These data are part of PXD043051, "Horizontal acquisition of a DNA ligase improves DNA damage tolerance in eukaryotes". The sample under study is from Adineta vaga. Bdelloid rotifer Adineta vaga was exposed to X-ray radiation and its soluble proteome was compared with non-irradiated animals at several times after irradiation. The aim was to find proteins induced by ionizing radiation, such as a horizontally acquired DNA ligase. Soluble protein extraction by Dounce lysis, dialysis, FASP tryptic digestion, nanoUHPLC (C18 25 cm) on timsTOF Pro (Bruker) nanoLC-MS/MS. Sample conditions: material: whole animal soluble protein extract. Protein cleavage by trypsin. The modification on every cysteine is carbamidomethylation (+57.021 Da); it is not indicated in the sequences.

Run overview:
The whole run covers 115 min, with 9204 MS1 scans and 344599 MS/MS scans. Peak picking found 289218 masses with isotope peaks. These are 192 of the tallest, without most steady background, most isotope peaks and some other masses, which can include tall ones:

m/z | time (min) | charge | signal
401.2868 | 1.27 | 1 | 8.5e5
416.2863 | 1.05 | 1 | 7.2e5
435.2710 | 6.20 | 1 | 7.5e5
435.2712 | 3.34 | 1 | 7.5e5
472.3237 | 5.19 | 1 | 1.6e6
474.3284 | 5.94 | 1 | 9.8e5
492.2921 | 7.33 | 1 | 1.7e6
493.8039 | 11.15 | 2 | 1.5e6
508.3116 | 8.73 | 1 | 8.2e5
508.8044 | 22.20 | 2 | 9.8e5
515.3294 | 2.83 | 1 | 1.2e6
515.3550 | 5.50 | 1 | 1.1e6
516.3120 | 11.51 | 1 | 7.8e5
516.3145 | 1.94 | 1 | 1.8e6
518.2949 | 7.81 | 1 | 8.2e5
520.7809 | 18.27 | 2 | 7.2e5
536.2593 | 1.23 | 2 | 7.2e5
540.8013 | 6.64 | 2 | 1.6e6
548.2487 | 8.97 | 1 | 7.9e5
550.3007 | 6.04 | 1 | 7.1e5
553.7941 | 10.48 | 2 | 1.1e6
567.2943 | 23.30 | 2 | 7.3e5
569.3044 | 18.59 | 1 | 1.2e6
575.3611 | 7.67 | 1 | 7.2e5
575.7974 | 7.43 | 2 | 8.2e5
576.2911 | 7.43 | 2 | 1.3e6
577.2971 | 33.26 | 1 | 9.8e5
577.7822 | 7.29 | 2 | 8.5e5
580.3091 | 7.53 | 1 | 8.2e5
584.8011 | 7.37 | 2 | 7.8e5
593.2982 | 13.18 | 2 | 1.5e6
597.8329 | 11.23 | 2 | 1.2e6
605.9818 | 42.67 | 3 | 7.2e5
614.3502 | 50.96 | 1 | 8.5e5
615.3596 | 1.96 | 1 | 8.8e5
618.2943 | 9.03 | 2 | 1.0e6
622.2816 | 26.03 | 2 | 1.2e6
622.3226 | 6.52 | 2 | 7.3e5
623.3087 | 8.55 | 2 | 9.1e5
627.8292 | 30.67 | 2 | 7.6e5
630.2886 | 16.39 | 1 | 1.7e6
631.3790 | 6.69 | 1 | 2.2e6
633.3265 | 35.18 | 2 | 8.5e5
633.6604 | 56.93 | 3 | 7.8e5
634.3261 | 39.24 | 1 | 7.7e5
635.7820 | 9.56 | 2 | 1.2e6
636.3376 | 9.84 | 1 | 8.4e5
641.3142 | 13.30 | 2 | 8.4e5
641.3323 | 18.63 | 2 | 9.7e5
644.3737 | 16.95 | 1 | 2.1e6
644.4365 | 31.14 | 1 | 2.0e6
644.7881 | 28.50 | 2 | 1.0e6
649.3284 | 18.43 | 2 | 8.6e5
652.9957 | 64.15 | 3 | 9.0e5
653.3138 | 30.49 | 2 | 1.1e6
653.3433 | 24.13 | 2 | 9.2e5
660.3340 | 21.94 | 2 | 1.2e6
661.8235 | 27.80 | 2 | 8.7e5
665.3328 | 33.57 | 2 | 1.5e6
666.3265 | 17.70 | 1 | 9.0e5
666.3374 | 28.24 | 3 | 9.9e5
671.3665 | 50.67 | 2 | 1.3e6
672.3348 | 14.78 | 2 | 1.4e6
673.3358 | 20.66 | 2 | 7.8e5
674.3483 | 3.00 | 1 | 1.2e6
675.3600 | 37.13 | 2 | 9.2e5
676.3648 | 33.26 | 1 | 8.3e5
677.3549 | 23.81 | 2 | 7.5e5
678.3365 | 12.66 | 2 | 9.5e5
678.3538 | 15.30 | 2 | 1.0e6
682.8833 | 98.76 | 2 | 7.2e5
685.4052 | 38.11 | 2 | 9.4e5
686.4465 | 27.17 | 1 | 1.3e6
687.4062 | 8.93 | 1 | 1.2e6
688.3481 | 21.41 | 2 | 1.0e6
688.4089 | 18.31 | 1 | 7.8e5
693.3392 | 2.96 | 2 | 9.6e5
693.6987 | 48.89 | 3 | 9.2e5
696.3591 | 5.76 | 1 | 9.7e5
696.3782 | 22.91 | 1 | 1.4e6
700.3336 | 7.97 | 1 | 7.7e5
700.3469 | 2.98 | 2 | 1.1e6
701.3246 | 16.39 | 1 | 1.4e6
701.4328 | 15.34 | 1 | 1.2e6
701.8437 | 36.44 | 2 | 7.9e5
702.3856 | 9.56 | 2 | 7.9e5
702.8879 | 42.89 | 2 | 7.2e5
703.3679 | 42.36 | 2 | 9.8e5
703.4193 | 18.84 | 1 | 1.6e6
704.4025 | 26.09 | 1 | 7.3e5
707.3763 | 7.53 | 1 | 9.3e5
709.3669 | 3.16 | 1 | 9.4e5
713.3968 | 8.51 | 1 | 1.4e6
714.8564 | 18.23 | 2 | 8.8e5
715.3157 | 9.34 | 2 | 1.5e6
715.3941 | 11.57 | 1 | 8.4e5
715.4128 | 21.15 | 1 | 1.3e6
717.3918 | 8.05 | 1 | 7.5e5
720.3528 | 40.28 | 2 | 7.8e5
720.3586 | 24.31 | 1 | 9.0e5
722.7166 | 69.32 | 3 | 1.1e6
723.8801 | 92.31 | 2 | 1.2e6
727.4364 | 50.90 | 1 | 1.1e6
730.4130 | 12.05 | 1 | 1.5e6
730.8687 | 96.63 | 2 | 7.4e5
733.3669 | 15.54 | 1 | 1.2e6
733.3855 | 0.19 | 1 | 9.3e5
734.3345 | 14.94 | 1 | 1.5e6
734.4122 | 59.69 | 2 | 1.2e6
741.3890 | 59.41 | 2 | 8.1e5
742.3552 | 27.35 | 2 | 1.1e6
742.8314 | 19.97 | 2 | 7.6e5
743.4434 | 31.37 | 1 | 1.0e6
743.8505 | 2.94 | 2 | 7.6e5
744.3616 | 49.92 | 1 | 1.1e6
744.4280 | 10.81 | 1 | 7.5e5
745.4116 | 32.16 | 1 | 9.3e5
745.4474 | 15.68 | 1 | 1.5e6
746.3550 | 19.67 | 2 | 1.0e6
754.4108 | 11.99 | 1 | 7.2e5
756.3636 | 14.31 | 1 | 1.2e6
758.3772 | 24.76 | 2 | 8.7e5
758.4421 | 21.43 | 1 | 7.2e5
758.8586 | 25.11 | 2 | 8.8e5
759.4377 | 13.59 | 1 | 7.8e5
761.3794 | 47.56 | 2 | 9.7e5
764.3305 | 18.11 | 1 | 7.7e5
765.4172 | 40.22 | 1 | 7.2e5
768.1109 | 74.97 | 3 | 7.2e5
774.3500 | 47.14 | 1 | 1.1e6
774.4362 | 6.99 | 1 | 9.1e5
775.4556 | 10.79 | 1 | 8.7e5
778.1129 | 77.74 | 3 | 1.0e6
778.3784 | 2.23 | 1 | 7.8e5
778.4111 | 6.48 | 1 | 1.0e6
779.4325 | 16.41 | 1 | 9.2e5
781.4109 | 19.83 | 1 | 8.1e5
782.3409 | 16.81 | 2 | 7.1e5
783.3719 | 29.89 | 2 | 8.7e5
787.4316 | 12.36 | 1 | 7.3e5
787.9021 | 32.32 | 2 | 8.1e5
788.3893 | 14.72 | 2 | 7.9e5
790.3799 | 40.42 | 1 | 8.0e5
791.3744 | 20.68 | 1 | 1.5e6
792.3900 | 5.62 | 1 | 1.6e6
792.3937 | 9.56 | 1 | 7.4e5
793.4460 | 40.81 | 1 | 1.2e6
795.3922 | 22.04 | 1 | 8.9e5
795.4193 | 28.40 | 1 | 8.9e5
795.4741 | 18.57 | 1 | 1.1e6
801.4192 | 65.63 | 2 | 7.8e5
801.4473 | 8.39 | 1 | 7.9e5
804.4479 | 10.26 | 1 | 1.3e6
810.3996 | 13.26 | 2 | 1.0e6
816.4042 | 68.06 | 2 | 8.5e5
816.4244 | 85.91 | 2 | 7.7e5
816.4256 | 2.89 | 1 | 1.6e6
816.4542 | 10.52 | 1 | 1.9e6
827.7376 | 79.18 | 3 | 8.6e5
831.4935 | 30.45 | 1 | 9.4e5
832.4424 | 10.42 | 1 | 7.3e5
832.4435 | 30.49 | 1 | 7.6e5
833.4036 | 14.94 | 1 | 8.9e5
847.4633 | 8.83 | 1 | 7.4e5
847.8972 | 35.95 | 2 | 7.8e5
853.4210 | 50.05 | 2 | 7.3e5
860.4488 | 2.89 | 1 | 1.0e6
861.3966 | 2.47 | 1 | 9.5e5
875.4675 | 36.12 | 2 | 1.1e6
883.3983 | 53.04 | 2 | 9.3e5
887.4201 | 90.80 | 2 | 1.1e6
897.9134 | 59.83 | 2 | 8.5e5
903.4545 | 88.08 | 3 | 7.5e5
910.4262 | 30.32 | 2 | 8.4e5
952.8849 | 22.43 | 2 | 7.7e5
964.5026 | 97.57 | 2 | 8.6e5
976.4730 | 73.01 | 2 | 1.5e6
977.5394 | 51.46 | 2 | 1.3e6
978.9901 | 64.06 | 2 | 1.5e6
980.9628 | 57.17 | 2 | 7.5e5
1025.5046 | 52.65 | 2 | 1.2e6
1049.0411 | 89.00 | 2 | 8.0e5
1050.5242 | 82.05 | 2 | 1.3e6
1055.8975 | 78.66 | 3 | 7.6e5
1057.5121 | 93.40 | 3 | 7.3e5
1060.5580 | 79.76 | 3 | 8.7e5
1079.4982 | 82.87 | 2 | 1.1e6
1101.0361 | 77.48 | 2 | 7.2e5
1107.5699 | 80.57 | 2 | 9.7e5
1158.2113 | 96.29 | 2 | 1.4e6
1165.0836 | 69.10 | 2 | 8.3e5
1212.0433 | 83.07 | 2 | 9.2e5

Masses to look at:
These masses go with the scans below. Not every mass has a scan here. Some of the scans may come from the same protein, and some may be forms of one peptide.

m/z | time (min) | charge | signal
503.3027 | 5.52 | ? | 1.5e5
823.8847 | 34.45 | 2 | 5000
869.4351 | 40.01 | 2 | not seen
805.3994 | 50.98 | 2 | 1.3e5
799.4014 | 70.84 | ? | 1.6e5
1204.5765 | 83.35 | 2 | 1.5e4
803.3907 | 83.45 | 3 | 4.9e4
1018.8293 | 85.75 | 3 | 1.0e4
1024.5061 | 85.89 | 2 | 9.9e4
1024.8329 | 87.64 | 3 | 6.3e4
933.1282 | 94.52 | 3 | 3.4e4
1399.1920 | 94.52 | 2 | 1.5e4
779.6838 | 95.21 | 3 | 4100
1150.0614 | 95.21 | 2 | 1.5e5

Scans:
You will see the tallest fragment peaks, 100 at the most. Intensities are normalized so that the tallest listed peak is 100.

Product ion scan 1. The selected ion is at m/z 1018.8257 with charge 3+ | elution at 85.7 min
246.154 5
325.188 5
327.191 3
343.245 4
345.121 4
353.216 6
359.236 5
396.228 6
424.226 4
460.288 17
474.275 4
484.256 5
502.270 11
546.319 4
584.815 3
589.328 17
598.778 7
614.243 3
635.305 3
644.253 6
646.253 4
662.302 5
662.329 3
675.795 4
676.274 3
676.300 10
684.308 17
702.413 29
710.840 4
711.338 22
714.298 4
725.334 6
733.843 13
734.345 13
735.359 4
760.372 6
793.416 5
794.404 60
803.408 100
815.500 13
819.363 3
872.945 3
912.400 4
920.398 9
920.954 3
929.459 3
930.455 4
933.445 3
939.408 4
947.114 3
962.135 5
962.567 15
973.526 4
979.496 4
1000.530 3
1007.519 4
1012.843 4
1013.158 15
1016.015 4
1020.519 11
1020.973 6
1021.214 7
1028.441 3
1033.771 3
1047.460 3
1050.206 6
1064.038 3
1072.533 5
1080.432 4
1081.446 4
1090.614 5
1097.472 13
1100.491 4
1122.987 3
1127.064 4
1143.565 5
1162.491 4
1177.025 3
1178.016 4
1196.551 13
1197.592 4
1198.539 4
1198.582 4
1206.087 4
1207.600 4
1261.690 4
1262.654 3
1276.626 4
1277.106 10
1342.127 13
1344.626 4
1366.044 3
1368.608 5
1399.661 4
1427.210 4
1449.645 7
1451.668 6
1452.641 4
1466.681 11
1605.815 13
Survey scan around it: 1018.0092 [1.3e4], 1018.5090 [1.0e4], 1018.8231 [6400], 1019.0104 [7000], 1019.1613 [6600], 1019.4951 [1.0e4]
Identified fragments: no assignments
Top candidate: none found

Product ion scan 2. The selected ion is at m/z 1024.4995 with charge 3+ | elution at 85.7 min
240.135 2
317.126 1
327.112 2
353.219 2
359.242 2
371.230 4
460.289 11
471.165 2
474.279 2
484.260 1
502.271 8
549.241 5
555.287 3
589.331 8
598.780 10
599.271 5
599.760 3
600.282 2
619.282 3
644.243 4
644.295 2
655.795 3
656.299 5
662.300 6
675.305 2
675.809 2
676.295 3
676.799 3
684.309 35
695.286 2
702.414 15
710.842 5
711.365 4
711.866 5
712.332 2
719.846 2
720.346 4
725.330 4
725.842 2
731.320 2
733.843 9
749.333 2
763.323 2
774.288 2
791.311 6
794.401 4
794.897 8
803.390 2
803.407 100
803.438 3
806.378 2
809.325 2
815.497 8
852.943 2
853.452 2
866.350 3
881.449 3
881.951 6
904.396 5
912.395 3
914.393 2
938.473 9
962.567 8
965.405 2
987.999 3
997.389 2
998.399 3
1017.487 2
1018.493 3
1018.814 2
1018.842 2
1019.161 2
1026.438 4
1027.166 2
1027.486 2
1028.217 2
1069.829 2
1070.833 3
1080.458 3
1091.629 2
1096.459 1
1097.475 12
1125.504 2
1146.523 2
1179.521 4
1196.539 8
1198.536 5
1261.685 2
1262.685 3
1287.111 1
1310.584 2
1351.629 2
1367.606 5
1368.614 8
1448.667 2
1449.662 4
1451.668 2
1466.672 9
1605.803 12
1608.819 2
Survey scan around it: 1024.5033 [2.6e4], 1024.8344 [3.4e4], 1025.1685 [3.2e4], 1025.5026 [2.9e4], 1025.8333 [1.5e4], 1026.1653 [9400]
Identified fragments:
mz,ion
702.414,y6+
1097.475,b10+
460.289,y4+
1466.672,b14+
589.331,y5+
502.271,b5+
815.497,y7+
1196.539,b11+
962.567,y8+
1368.614,b13+ isotope
662.300,b6+
1367.606,b13+
371.230,b4+
1449.662,b14-NH3+
1026.438,b9+
1179.521,b11-NH3+
1080.458,b10-NH3+
912.395,b8+
1018.493,precursor-H2O+++
1310.584,b12+
353.219,b4-H2O+
749.333,b7+
359.242,y3+
731.320,b7-H2O+
1448.667,b14-H2O+
240.135,b3-H2O+
1018.842,precursor-NH3+++
644.295,b6-H2O+
484.260,b5-H2O+
Top candidate: VASIMCSYNAVNGVPSCGNKFILETIAR
Certainty: 0.90
Runners-up: nothing close
Protein: Fibronectin type III-like domain-containing protein (XAT740_LOCUS4974, A0A813V7H8, Adineta ricciae)

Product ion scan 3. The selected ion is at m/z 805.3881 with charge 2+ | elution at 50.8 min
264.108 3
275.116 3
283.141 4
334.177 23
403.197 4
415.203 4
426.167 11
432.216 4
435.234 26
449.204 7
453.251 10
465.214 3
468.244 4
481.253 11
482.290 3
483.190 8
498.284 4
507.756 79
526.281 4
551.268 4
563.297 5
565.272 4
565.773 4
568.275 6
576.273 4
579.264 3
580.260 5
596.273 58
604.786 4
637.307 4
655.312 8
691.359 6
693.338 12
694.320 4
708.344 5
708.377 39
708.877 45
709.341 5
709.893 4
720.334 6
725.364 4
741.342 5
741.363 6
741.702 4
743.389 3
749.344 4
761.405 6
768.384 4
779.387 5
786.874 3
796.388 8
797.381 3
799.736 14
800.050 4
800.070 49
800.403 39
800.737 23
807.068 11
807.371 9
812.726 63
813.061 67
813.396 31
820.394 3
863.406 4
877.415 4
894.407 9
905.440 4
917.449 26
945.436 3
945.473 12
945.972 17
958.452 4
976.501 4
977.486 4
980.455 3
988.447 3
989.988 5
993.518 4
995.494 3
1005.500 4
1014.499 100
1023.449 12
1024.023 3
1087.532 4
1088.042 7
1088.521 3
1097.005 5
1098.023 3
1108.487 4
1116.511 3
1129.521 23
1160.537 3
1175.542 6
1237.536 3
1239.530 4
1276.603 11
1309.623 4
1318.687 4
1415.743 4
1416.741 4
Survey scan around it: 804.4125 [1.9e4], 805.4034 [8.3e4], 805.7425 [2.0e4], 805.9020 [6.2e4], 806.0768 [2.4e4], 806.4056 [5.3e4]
Identified fragments:
mz,ion
1014.499,y8+
507.756,y8++
596.273,b5+
435.234,y3+
917.449,y7+
1129.521,y9+
334.177,b3+
693.338,b6+
481.253,b4+
1276.603,y10+
426.167,internal YFD
453.251,a4+
483.190,internal GYFD
796.388,precursor-H2O++
1175.542,b10+
720.334,y11++
568.275,a5+
691.359,y5+
563.297,y4+
565.773,y9++ isotope
565.272,y9++
820.394,y6+
Top candidate: LGYFDPPEQQPYR
Certainty: 0.99
Runners-up: nothing close
Protein: Fibronectin type III-like domain-containing protein (XAT740_LOCUS4974, A0A813V7H8, Adineta ricciae)
Probably mixed in: QLFHPEQLITGKEDAANNYAR, charge 3, m/z 805.74; its peaks: b4+ 526.281, y5+ 637.307, y6+ 708.344, y7+ 779.387, y8+ 894.407, b8+ 993.518, y9+ 1023.449, y12+ 1309.623

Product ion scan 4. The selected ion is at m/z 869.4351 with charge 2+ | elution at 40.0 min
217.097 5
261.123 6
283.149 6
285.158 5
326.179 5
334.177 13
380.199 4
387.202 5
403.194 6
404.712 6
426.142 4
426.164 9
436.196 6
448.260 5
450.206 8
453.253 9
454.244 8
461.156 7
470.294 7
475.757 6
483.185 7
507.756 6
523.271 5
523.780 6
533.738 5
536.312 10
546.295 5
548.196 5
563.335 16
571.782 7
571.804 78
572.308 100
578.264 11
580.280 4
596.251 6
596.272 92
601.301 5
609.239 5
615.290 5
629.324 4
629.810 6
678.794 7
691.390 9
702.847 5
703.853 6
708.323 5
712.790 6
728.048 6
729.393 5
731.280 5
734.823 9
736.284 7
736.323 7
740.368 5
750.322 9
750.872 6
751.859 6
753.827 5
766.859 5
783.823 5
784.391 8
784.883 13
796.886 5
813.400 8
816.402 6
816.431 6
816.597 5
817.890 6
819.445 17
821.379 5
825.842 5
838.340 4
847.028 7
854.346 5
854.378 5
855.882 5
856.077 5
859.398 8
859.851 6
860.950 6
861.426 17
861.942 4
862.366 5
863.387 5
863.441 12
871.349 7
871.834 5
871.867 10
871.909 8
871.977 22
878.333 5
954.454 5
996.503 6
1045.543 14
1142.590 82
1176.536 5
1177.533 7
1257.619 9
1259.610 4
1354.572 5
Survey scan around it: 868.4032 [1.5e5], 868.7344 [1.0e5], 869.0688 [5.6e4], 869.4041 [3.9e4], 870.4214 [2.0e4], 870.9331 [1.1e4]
Compared with scan 3, the neutral mass is about 128.09 Da heavier. Recurring here: that scan's b3+ and b5+. Shifted by that mass: that scan's y3+ to 563.335 (y4+ here), y4+ to 691.390 (y5+ here), y5+ to 819.445 (y6+ here), y7+ to 1045.543 (y8+ here), y8+ to 1142.590 (y9+ here).
Identified fragments:
mz,ion
572.308,y9++ isotope
596.272,b5+
1142.590,y9+
571.804,y9++
819.445,y6+
563.335,y4+
1045.543,y8+
334.177,b3+
578.264,b5-H2O+
426.164,internal YFD
691.390,y5+
1257.619,y10+
784.391,y12++
483.185,internal GYFD
523.271,y8++
546.295,y4-NH3+
702.847,y11++
629.324,y10++
Top candidate: LGYFDPPEQQPYRK
Certainty: 0.99
Runners-up: nothing close
Protein: Fibronectin type III-like domain-containing protein (XAT740_LOCUS4974, A0A813V7H8, Adineta ricciae)

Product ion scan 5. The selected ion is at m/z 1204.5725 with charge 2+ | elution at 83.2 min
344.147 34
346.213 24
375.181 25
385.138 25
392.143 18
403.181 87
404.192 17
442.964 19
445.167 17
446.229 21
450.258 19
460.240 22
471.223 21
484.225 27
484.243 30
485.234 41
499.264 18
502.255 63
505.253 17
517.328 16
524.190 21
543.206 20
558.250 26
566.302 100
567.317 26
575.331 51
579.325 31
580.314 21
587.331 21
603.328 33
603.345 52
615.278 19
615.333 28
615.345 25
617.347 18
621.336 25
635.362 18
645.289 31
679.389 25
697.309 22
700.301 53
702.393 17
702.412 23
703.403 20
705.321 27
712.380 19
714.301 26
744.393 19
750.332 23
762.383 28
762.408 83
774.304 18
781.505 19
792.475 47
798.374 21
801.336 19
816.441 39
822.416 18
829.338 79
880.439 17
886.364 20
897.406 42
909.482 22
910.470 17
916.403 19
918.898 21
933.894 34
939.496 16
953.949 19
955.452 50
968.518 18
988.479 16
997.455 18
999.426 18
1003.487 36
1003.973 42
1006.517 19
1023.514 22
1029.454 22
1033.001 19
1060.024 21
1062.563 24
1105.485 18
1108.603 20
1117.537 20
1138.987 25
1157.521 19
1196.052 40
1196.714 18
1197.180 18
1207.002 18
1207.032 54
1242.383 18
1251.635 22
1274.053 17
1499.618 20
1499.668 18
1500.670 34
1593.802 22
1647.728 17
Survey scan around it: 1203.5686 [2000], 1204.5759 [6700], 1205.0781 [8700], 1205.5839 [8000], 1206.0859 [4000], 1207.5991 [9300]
Identified fragments: no assignments
Top candidate: unidentified

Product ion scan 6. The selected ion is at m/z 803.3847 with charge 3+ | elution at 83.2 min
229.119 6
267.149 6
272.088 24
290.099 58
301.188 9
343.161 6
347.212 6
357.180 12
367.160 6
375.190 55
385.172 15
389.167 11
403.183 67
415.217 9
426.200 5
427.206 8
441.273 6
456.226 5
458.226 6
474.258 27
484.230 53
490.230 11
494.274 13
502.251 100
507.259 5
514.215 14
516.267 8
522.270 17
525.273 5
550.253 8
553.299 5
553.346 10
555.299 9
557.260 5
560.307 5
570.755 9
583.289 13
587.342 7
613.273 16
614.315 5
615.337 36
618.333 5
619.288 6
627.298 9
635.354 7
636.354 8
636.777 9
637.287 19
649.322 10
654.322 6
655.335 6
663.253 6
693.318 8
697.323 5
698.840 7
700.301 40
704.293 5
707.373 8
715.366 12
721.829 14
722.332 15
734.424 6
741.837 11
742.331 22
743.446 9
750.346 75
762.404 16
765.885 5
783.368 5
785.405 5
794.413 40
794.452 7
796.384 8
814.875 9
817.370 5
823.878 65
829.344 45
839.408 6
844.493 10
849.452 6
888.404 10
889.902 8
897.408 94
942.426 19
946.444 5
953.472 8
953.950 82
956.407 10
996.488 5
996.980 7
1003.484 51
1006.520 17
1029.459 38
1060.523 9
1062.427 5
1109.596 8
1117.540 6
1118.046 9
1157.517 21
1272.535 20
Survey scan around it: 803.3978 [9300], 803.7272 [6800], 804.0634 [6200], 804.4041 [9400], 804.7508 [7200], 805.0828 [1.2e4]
Identified fragments: no assignments
Top candidate: no reliable match

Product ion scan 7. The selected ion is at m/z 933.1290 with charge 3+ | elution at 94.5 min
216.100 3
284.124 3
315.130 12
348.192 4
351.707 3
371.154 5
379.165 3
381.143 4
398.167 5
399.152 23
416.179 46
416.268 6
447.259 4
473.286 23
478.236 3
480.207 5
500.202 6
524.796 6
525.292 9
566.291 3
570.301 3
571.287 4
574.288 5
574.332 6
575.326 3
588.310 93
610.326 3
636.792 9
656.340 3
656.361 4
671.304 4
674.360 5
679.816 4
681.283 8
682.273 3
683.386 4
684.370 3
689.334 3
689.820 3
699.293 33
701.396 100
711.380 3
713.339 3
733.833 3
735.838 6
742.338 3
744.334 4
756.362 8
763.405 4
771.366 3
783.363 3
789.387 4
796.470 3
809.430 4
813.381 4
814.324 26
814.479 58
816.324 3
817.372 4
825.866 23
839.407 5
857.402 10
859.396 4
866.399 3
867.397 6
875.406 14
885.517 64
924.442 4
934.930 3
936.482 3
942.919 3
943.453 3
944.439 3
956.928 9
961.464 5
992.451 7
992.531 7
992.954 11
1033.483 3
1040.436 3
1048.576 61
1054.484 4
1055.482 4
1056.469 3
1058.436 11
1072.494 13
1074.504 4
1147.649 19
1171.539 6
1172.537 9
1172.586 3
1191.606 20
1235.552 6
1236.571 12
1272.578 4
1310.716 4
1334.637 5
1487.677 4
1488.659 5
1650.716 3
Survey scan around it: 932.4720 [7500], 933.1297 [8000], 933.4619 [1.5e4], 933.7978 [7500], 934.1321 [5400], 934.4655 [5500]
Identified fragments:
mz,ion
701.396,y6+
588.310,y5+
885.517,y8+
1048.576,y9+
814.479,y7+
416.179,b4+
699.293,b7+
814.324,b8+
473.286,y4+
399.152,b4-NH3+
1191.606,y21++
1147.649,y10+
315.130,b3+
1058.436,b10+
681.283,b7-H2O+
992.531,y17++
1171.539,b11+
524.796,y9++
416.268,y3+
574.332,y10++
398.167,b4-H2O+
480.207,internal TSQY
1310.716,y11+
1487.677,b14+
1272.578,b12+
671.304,a7+
571.287,y5-NH3+
447.259,internal VYAL
348.192,internal YAL
763.405,y13++
284.124,internal PGE
684.370,y6-NH3+
1040.436,b10-H2O+
711.380,y12-NH3++
1650.716,b15+
682.273,b7-NH3+
216.100,internal SQ
379.165,internal SQY
Top candidate: GQETPGEDPFLTSQYVYALIN[Deamidated]GLQR
Certainty: 0.99
Runners-up: nothing close
Protein: Fibronectin type III-like domain-containing protein (XAT740_LOCUS4974, A0A813V7H8, Adineta ricciae)

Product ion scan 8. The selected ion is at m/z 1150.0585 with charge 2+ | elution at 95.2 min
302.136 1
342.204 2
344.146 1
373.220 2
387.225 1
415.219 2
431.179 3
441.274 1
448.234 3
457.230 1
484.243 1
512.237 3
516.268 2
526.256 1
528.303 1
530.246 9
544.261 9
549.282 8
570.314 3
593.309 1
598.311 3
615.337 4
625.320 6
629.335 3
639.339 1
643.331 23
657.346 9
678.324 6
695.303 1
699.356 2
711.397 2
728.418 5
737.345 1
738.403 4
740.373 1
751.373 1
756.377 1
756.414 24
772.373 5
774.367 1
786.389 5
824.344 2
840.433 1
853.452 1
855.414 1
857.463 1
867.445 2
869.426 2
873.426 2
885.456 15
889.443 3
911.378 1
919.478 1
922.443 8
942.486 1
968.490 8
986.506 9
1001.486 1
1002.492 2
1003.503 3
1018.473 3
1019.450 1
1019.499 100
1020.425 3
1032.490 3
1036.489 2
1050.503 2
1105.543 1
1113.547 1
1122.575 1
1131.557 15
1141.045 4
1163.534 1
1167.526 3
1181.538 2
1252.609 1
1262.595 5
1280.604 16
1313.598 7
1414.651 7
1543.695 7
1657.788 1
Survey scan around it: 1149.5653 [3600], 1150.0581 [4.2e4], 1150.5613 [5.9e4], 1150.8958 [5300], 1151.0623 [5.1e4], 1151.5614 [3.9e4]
Identified fragments:
mz,ion
1019.499,y8+
756.414,b7+
643.331,b6+
1280.604,b11+
885.456,b8+
1131.557,b10-H2O+
986.506,b9+
530.246,b5+
968.490,b9-H2O+
549.282,y4+
922.443,y7+
1313.598,y10+
1414.651,y11+
1543.695,y12+
678.324,y5+
625.320,b6-H2O+
1262.595,b11-H2O+
728.418,a7+
615.337,a6+
1141.045,precursor-H2O++
738.403,b7-H2O+
448.234,y3+
431.179,internal SDLD
512.237,b5-H2O+
415.219,b4+
867.445,b8-H2O+
342.204,internal LDL
857.463,a8+
1001.486,y8-H2O+
387.225,a4+
302.136,b3+
344.146,internal DLD
1252.609,a11+
457.230,internal DLDL
Top candidate: VSDLDLIETYMPPFETCIR
Certainty: 0.99
Runners-up: nothing close
Protein: Fibronectin type III-like domain-containing protein (XAT740_LOCUS4974, A0A813V7H8, Adineta ricciae)

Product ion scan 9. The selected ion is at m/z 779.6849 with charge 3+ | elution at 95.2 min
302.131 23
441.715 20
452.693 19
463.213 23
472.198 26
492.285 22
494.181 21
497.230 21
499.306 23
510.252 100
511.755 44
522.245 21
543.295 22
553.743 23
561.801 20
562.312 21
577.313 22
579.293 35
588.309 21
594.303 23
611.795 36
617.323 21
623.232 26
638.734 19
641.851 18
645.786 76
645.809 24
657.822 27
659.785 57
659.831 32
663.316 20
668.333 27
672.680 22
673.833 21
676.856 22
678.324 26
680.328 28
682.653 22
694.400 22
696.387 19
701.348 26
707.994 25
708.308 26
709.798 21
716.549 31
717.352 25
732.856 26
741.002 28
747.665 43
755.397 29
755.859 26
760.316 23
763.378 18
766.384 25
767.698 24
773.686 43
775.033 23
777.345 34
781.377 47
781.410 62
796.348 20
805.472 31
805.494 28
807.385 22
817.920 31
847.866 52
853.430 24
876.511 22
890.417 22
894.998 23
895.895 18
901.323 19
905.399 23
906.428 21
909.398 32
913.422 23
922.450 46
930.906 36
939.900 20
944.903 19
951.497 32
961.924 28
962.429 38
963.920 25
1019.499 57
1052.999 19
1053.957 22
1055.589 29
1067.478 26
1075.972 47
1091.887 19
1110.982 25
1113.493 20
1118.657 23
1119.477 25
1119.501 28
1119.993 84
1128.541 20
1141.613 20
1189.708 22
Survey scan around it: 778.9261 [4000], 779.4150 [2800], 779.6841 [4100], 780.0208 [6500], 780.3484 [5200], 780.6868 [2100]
Identified fragments:
mz,ion
510.252,y8++
1019.499,y8+
847.866,y13++
1075.972,y17++
922.450,y7+
773.686,precursor-H2O+++
962.429,y15++ isotope
1119.501,y18++
961.924,y15++
1067.478,y17-NH3++
678.324,y5+
1110.982,y18-NH3++
905.399,b8-H2O+
302.131,b3+
807.385,y6-H2O+
895.895,y14-NH3++
Top candidate: VSDLDLIETYMPPFETCIR with a calcium ion in place of two protons (+37.947 Da); the site is not settled
Certainty: 0.40
Runners-up: other, 0.60
Protein: Fibronectin type III-like domain-containing protein (XAT740_LOCUS4974, A0A813V7H8, Adineta ricciae), if the peptide is right

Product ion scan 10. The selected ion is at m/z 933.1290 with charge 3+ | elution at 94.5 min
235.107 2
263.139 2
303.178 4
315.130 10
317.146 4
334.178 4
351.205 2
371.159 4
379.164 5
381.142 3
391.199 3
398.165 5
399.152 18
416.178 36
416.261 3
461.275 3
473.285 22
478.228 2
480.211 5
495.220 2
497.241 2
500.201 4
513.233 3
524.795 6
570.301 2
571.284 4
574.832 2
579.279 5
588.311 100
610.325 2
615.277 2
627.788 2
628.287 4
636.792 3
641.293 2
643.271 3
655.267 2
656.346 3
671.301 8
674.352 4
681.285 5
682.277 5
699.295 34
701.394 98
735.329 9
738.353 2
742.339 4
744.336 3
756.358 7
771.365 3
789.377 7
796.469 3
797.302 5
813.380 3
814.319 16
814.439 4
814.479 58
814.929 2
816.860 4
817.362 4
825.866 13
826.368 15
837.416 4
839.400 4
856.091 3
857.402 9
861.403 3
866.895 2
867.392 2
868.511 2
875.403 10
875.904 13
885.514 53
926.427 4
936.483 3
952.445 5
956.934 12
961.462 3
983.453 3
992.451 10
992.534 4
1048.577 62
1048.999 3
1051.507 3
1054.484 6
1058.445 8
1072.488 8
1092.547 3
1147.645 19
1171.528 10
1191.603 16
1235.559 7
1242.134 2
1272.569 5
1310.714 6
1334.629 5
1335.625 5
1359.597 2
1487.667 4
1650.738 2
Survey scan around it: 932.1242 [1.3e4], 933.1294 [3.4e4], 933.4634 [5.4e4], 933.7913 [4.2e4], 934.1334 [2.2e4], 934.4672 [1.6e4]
The same precursor as scan 7 and at about the same time. Shared peaks include scan 7's y7+, y8+, y9+, y9++, y10+, y11+, y17++ and y21++.
Identified fragments:
mz,ion
588.311,y5+
701.394,y6+
1048.577,y9+
814.479,y7+
885.514,y8+
416.178,b4+
699.295,b7+
473.285,y4+
1147.645,y10+
399.152,b4-NH3+
1191.603,y21++
814.319,b8+
315.130,b3+
1171.528,b11+
1058.445,b10+
671.301,a7+
1310.714,y11+
524.795,y9++
398.165,b4-H2O+
681.285,b7-H2O+
1272.569,b12+
480.211,internal TSQY
682.277,b7-NH3+
379.164,internal SQY
797.302,b8-NH3+
992.534,y17++
334.178,internal VYA
571.284,y5-NH3+
674.352,internal PFLTSQ
303.178,y2+
1487.667,b14+
317.146,internal TSQ
513.233,b5+
643.271,internal PGEDPF
416.261,y3+
391.199,internal QYV
461.275,internal YALI
1359.597,b13+
478.228,internal SQYV
263.139,internal YV
1650.738,b15+
1242.134,y22++
235.107,internal YA
351.205,y6++
495.220,b5-H2O+
497.241,internal YVYA
Top candidate: GQETPGEDPFLTSQYVYALIN[Deamidated]GLQR
Certainty: 0.99
Runners-up: nothing close
Protein: Fibronectin type III-like domain-containing protein (XAT740_LOCUS4974, A0A813V7H8, Adineta ricciae)

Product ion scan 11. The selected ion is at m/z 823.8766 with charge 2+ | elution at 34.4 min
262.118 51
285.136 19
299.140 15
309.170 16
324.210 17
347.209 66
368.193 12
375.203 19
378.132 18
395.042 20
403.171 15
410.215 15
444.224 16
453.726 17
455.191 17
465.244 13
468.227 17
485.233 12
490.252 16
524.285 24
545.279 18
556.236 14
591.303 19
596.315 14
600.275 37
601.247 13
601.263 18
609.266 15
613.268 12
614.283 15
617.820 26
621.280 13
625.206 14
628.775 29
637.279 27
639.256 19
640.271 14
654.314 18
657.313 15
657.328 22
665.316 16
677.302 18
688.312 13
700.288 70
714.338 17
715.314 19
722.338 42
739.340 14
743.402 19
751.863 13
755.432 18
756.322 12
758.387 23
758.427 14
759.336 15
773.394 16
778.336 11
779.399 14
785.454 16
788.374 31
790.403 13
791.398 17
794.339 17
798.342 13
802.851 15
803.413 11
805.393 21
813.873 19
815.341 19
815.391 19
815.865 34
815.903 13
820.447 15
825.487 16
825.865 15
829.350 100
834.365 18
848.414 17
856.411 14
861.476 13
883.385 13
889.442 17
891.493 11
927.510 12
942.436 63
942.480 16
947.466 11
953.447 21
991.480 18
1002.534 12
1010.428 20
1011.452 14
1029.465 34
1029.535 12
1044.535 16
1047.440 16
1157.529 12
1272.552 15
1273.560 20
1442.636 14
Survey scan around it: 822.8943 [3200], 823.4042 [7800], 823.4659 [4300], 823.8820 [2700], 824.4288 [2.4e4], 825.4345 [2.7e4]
Identified fragments:
mz,ion
829.350,y7+
700.288,y6+
347.209,a4+
942.436,y8+
262.118,b3+
600.275,b6-H2O+
1029.465,y9+
1273.560,y11+ isotope
375.203,b4+
601.263,b6-NH3+
1272.552,y11+
1442.636,y13+
1011.452,y9-H2O+
1157.529,y10+
613.268,y5+
947.466,b9+
Top candidate: FGGIDQSIESEGHDR
Certainty: 0.99
Runners-up: nothing close
Protein: Fibronectin type III-like domain-containing protein (XAT740_LOCUS4974, A0A813V7H8, Adineta ricciae)

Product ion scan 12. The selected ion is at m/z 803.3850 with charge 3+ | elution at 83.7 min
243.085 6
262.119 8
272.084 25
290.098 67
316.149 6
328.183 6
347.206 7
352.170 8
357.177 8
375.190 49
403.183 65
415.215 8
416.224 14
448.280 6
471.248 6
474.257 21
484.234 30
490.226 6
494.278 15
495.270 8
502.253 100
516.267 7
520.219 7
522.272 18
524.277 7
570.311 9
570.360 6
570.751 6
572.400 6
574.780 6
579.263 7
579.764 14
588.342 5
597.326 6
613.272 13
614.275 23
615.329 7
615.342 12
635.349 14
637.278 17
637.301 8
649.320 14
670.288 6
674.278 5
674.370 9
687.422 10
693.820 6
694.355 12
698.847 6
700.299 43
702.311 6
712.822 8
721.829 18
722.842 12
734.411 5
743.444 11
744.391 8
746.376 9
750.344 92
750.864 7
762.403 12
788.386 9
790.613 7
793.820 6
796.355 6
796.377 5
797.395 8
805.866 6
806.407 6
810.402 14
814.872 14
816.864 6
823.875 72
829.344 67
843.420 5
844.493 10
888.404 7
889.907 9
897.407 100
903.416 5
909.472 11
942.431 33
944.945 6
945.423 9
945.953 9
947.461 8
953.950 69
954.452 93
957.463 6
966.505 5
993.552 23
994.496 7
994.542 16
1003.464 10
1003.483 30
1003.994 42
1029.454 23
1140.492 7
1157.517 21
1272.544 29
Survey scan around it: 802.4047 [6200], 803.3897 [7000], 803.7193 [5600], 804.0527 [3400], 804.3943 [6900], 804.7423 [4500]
Identified fragments: no assignments
Top candidate: unassigned

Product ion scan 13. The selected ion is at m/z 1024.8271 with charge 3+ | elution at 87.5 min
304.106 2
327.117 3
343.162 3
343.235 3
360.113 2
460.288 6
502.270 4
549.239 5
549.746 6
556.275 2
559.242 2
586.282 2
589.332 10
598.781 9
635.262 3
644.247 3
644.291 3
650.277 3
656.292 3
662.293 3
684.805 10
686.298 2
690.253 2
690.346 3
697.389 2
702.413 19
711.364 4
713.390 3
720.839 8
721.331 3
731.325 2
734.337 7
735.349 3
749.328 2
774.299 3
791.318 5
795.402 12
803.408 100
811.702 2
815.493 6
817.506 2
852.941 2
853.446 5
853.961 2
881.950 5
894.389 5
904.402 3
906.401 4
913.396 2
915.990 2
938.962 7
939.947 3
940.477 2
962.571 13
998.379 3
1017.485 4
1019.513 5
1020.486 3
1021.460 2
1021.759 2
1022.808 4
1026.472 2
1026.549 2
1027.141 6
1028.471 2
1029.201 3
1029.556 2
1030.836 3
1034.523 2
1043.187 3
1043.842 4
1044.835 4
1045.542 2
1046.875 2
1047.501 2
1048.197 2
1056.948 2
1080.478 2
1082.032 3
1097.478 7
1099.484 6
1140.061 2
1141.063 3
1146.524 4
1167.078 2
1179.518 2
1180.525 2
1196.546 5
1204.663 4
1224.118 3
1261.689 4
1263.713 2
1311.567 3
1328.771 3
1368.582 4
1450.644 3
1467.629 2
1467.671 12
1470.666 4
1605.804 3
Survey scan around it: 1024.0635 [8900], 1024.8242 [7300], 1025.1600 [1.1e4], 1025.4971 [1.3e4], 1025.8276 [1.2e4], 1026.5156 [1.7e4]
Against scan 2, the neutral mass is about 0.98 Da heavier. The peaks in common include scan 2's b7+, b10+, b11+, y4+, y5+, y6+, y7+ and y8+. Shifted by that mass: scan 2's b12+ to 1311.567, b13+ to 1368.582, b14+ to 1467.671.
Identified fragments:
mz,ion
702.413,y6+
962.571,y8+
1467.671,b14+
589.332,y5+
1097.478,b10+
815.493,y7+
460.288,y4+
1196.546,b11+
894.389,b8-H2O+
1368.582,b13+
502.270,b5+
644.291,b6-H2O+
1311.567,b12+
1450.644,b14-NH3+
343.162,internal AVN[Deamidated]G
662.293,b6+
1180.525,b11-NH3+ isotope
731.325,b7-H2O+
1179.518,b11-NH3+
749.328,b7+
Top candidate: VASIMCSYNAVN[Deamidated]GVPSCGNKFILETIAR
Certainty: 0.80
Runners-up: other, 0.20
Protein: Fibronectin type III-like domain-containing protein (XAT740_LOCUS4974, A0A813V7H8, Adineta ricciae), if the peptide is right

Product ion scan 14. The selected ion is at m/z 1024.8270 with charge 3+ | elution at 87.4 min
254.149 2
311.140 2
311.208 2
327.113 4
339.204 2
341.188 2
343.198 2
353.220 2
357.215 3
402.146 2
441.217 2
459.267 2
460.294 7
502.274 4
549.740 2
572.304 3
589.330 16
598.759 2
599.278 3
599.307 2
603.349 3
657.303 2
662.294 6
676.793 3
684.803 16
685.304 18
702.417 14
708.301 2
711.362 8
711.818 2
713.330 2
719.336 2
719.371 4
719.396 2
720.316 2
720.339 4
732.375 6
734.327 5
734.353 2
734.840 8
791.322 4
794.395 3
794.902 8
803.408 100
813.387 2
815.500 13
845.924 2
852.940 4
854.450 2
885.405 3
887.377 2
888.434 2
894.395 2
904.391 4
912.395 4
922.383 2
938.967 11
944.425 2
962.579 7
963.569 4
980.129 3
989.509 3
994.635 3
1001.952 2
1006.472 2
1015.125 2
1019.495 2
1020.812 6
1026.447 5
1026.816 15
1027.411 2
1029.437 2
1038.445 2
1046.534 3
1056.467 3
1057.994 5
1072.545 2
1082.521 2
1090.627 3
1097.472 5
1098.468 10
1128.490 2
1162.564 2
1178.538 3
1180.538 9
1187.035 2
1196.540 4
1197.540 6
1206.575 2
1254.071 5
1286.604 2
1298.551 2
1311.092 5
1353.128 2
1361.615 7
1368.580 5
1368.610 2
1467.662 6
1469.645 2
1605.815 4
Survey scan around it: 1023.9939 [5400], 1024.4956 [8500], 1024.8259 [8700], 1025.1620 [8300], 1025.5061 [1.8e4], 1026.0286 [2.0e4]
Relative to scan 2, this peptide measures about 0.98 Da heavier. Shared peaks include scan 2's b9+, b10+, b11+, y4+, y5+, y6+, y7+ and y8+. Shifted by that mass: scan 2's b13+ to 1368.580, b14+ to 1467.662.
Identified fragments:
mz,ion
589.330,y5+
702.417,y6+
815.500,y7+
938.967,y17++
794.902,y14-NH3++
962.579,y8+
460.294,y4+
1467.662,b14+
662.294,b6+
1097.472,b10+
1026.447,b9+
1368.580,b13+
1605.815,y14+
912.395,b8+
1196.540,b11+
502.274,b5+
572.304,y5-NH3+
1178.538,b11-H2O+
894.395,b8-H2O+
343.198,y6-NH3++
254.149,internal GVP
353.220,b4-H2O+
1072.545,y20-NH3++
402.146,internal PSCG
Top candidate: VASIMCSYNAVN[Deamidated]GVPSCGNKFILETIAR
Certainty: 0.75
Runners-up: other, 0.25
Protein: Fibronectin type III-like domain-containing protein (XAT740_LOCUS4974, A0A813V7H8, Adineta ricciae), if the peptide is right

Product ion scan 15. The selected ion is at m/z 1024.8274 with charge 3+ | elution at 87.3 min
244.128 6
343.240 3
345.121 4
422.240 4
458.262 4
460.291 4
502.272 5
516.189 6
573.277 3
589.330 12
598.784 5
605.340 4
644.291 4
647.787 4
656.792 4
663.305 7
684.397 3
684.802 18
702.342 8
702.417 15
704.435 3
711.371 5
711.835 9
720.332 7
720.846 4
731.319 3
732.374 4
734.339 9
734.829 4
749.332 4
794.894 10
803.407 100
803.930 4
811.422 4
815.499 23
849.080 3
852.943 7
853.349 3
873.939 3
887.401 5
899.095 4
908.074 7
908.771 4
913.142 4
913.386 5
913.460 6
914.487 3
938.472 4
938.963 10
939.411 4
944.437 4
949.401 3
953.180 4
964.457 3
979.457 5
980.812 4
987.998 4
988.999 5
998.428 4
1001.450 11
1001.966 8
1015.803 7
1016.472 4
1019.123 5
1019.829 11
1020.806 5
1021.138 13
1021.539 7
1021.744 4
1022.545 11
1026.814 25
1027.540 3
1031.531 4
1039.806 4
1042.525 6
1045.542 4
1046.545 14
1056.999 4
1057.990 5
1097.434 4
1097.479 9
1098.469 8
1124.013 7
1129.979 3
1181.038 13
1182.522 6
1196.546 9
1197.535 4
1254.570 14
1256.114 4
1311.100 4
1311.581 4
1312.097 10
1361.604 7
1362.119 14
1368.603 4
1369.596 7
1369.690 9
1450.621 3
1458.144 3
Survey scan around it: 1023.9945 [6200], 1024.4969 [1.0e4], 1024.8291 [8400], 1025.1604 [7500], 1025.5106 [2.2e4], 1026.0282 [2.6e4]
Relative to scan 2, the neutral mass is about 0.98 Da heavier. Shared peaks include that scan's b5+, b7+, b10+, b11+, y4+, y5+, y6+ and y7+. Moved by the same mass: that scan's b12+ to 1311.581, b13+ to 1368.603.
Identified fragments:
mz,ion
815.499,y7+
702.417,y6+
589.330,y5+
1196.546,b11+
1097.479,b10+
711.371,y12++
502.272,b5+
749.332,b7+
1311.581,b12+
644.291,b6-H2O+
1368.603,b13+
460.291,y4+
1450.621,b14-NH3+
731.319,b7-H2O+
684.397,y6-H2O+
Top candidate: VASIMCSYNAVN[Deamidated]GVPSCGNKFILETIAR
Certainty: 0.70
Runners-up: VASIMCSYN[Deamidated]AVNGVPSCGNKFILETIAR, 0.05; other, 0.25
Positional isomers that this scan does not fully resolve.
Protein: Fibronectin type III-like domain-containing protein (XAT740_LOCUS4974, A0A813V7H8, Adineta ricciae), if the peptide is right

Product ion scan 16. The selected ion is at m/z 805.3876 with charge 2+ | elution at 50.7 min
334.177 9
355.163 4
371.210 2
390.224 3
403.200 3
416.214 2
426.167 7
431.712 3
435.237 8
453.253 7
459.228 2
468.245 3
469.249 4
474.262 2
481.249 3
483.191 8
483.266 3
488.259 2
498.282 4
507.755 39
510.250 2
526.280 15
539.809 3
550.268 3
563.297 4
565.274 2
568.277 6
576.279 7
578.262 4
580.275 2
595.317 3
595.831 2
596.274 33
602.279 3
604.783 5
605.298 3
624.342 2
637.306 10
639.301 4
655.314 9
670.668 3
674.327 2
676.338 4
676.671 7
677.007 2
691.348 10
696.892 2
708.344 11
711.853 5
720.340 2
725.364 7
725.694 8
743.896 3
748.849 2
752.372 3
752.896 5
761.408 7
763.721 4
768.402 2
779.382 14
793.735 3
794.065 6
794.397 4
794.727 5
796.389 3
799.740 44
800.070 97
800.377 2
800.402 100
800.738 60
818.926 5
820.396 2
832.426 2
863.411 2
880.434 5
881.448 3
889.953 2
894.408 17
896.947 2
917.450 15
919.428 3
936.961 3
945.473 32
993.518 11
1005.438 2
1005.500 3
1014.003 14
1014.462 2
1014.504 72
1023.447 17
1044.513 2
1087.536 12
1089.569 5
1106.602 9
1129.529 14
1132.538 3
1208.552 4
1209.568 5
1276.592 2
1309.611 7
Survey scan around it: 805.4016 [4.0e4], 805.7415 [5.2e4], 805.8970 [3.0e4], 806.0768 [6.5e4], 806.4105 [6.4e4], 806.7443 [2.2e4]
Same precursor as scan 3 and at about the same time. Recurring here: scan 3's y6+, y7+, y8+, y8++, y9+, y9++, y10+ and y11++.
Identified fragments:
mz,ion
1014.504,y8+
507.755,y8++
596.274,b5+
917.450,y7+
1129.529,y9+
691.348,y5+
334.177,b3+
435.237,y3+
483.191,internal GYFD
453.253,a4+
426.167,internal YFD
568.277,a5+
563.297,y4+
355.163,internal PEQ
578.262,b5-H2O+
481.249,b4+
919.428,b8+
796.389,precursor-H2O++
674.327,y5-NH3+
1276.592,y10+
459.228,y7++
720.340,y11++
565.274,y9++
580.275,internal PPEQQ
748.849,y12++
820.396,y6+
Top candidate: LGYFDPPEQQPYR
Certainty: 0.99
Runners-up: nothing close
Protein: Fibronectin type III-like domain-containing protein (XAT740_LOCUS4974, A0A813V7H8, Adineta ricciae)
Probably mixed in: QLFHPEQLITGKEDAANNYAR, charge 3, m/z 805.74; its peaks: b4+ 526.280, y5+ 637.306, y6+ 708.344, b6+ 752.372, y7+ 779.382, b7+ 880.434, y8+ 894.408, b8+ 993.518, y9+ 1023.447, b9+ 1106.602, y12+ 1309.611

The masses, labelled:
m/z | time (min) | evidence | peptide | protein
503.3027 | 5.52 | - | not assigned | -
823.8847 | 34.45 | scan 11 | FGGIDQSIESEGHDR | Fibronectin type III-like domain-containing protein (A0A813V7H8)
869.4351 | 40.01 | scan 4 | LGYFDPPEQQPYRK | Fibronectin type III-like domain-containing protein (A0A813V7H8)
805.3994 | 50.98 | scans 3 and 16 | LGYFDPPEQQPYR | Fibronectin type III-like domain-containing protein (A0A813V7H8)
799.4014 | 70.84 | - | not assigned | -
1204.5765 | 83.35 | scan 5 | not assigned | -
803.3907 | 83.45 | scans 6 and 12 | not assigned | -
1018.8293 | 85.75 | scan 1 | not assigned | -
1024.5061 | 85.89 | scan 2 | VASIMCSYNAVNGVPSCGNKFILETIAR | Fibronectin type III-like domain-containing protein (A0A813V7H8)
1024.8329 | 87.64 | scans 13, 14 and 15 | VASIMCSYNAVN[Deamidated]GVPSCGNKFILETIAR (uncertain) | Fibronectin type III-like domain-containing protein (A0A813V7H8), if the peptide is right
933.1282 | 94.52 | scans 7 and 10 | GQETPGEDPFLTSQYVYALIN[Deamidated]GLQR | Fibronectin type III-like domain-containing protein (A0A813V7H8)
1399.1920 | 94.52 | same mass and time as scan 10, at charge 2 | GQETPGEDPFLTSQYVYALIN[Deamidated]GLQR | Fibronectin type III-like domain-containing protein (A0A813V7H8)
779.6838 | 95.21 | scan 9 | VSDLDLIETYMPPFETCIR, carrying a calcium ion in place of two protons (+37.947 Da) at an undetermined site (only a guess) | Fibronectin type III-like domain-containing protein (A0A813V7H8), if the peptide is right
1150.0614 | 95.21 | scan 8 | VSDLDLIETYMPPFETCIR | Fibronectin type III-like domain-containing protein (A0A813V7H8)

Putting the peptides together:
- Scans 2, 3, 4, 7, 8, 10, 11 and 16: 6 peptides of Fibronectin type III-like domain-containing protein (XAT740_LOCUS4974, A0A813V7H8, Adineta ricciae). These scans cover residues 160-184, 220-238, 242-269, 350-363 and 482-496 of its 756 residues. Scans 9, 13, 14 and 15 may belong here too.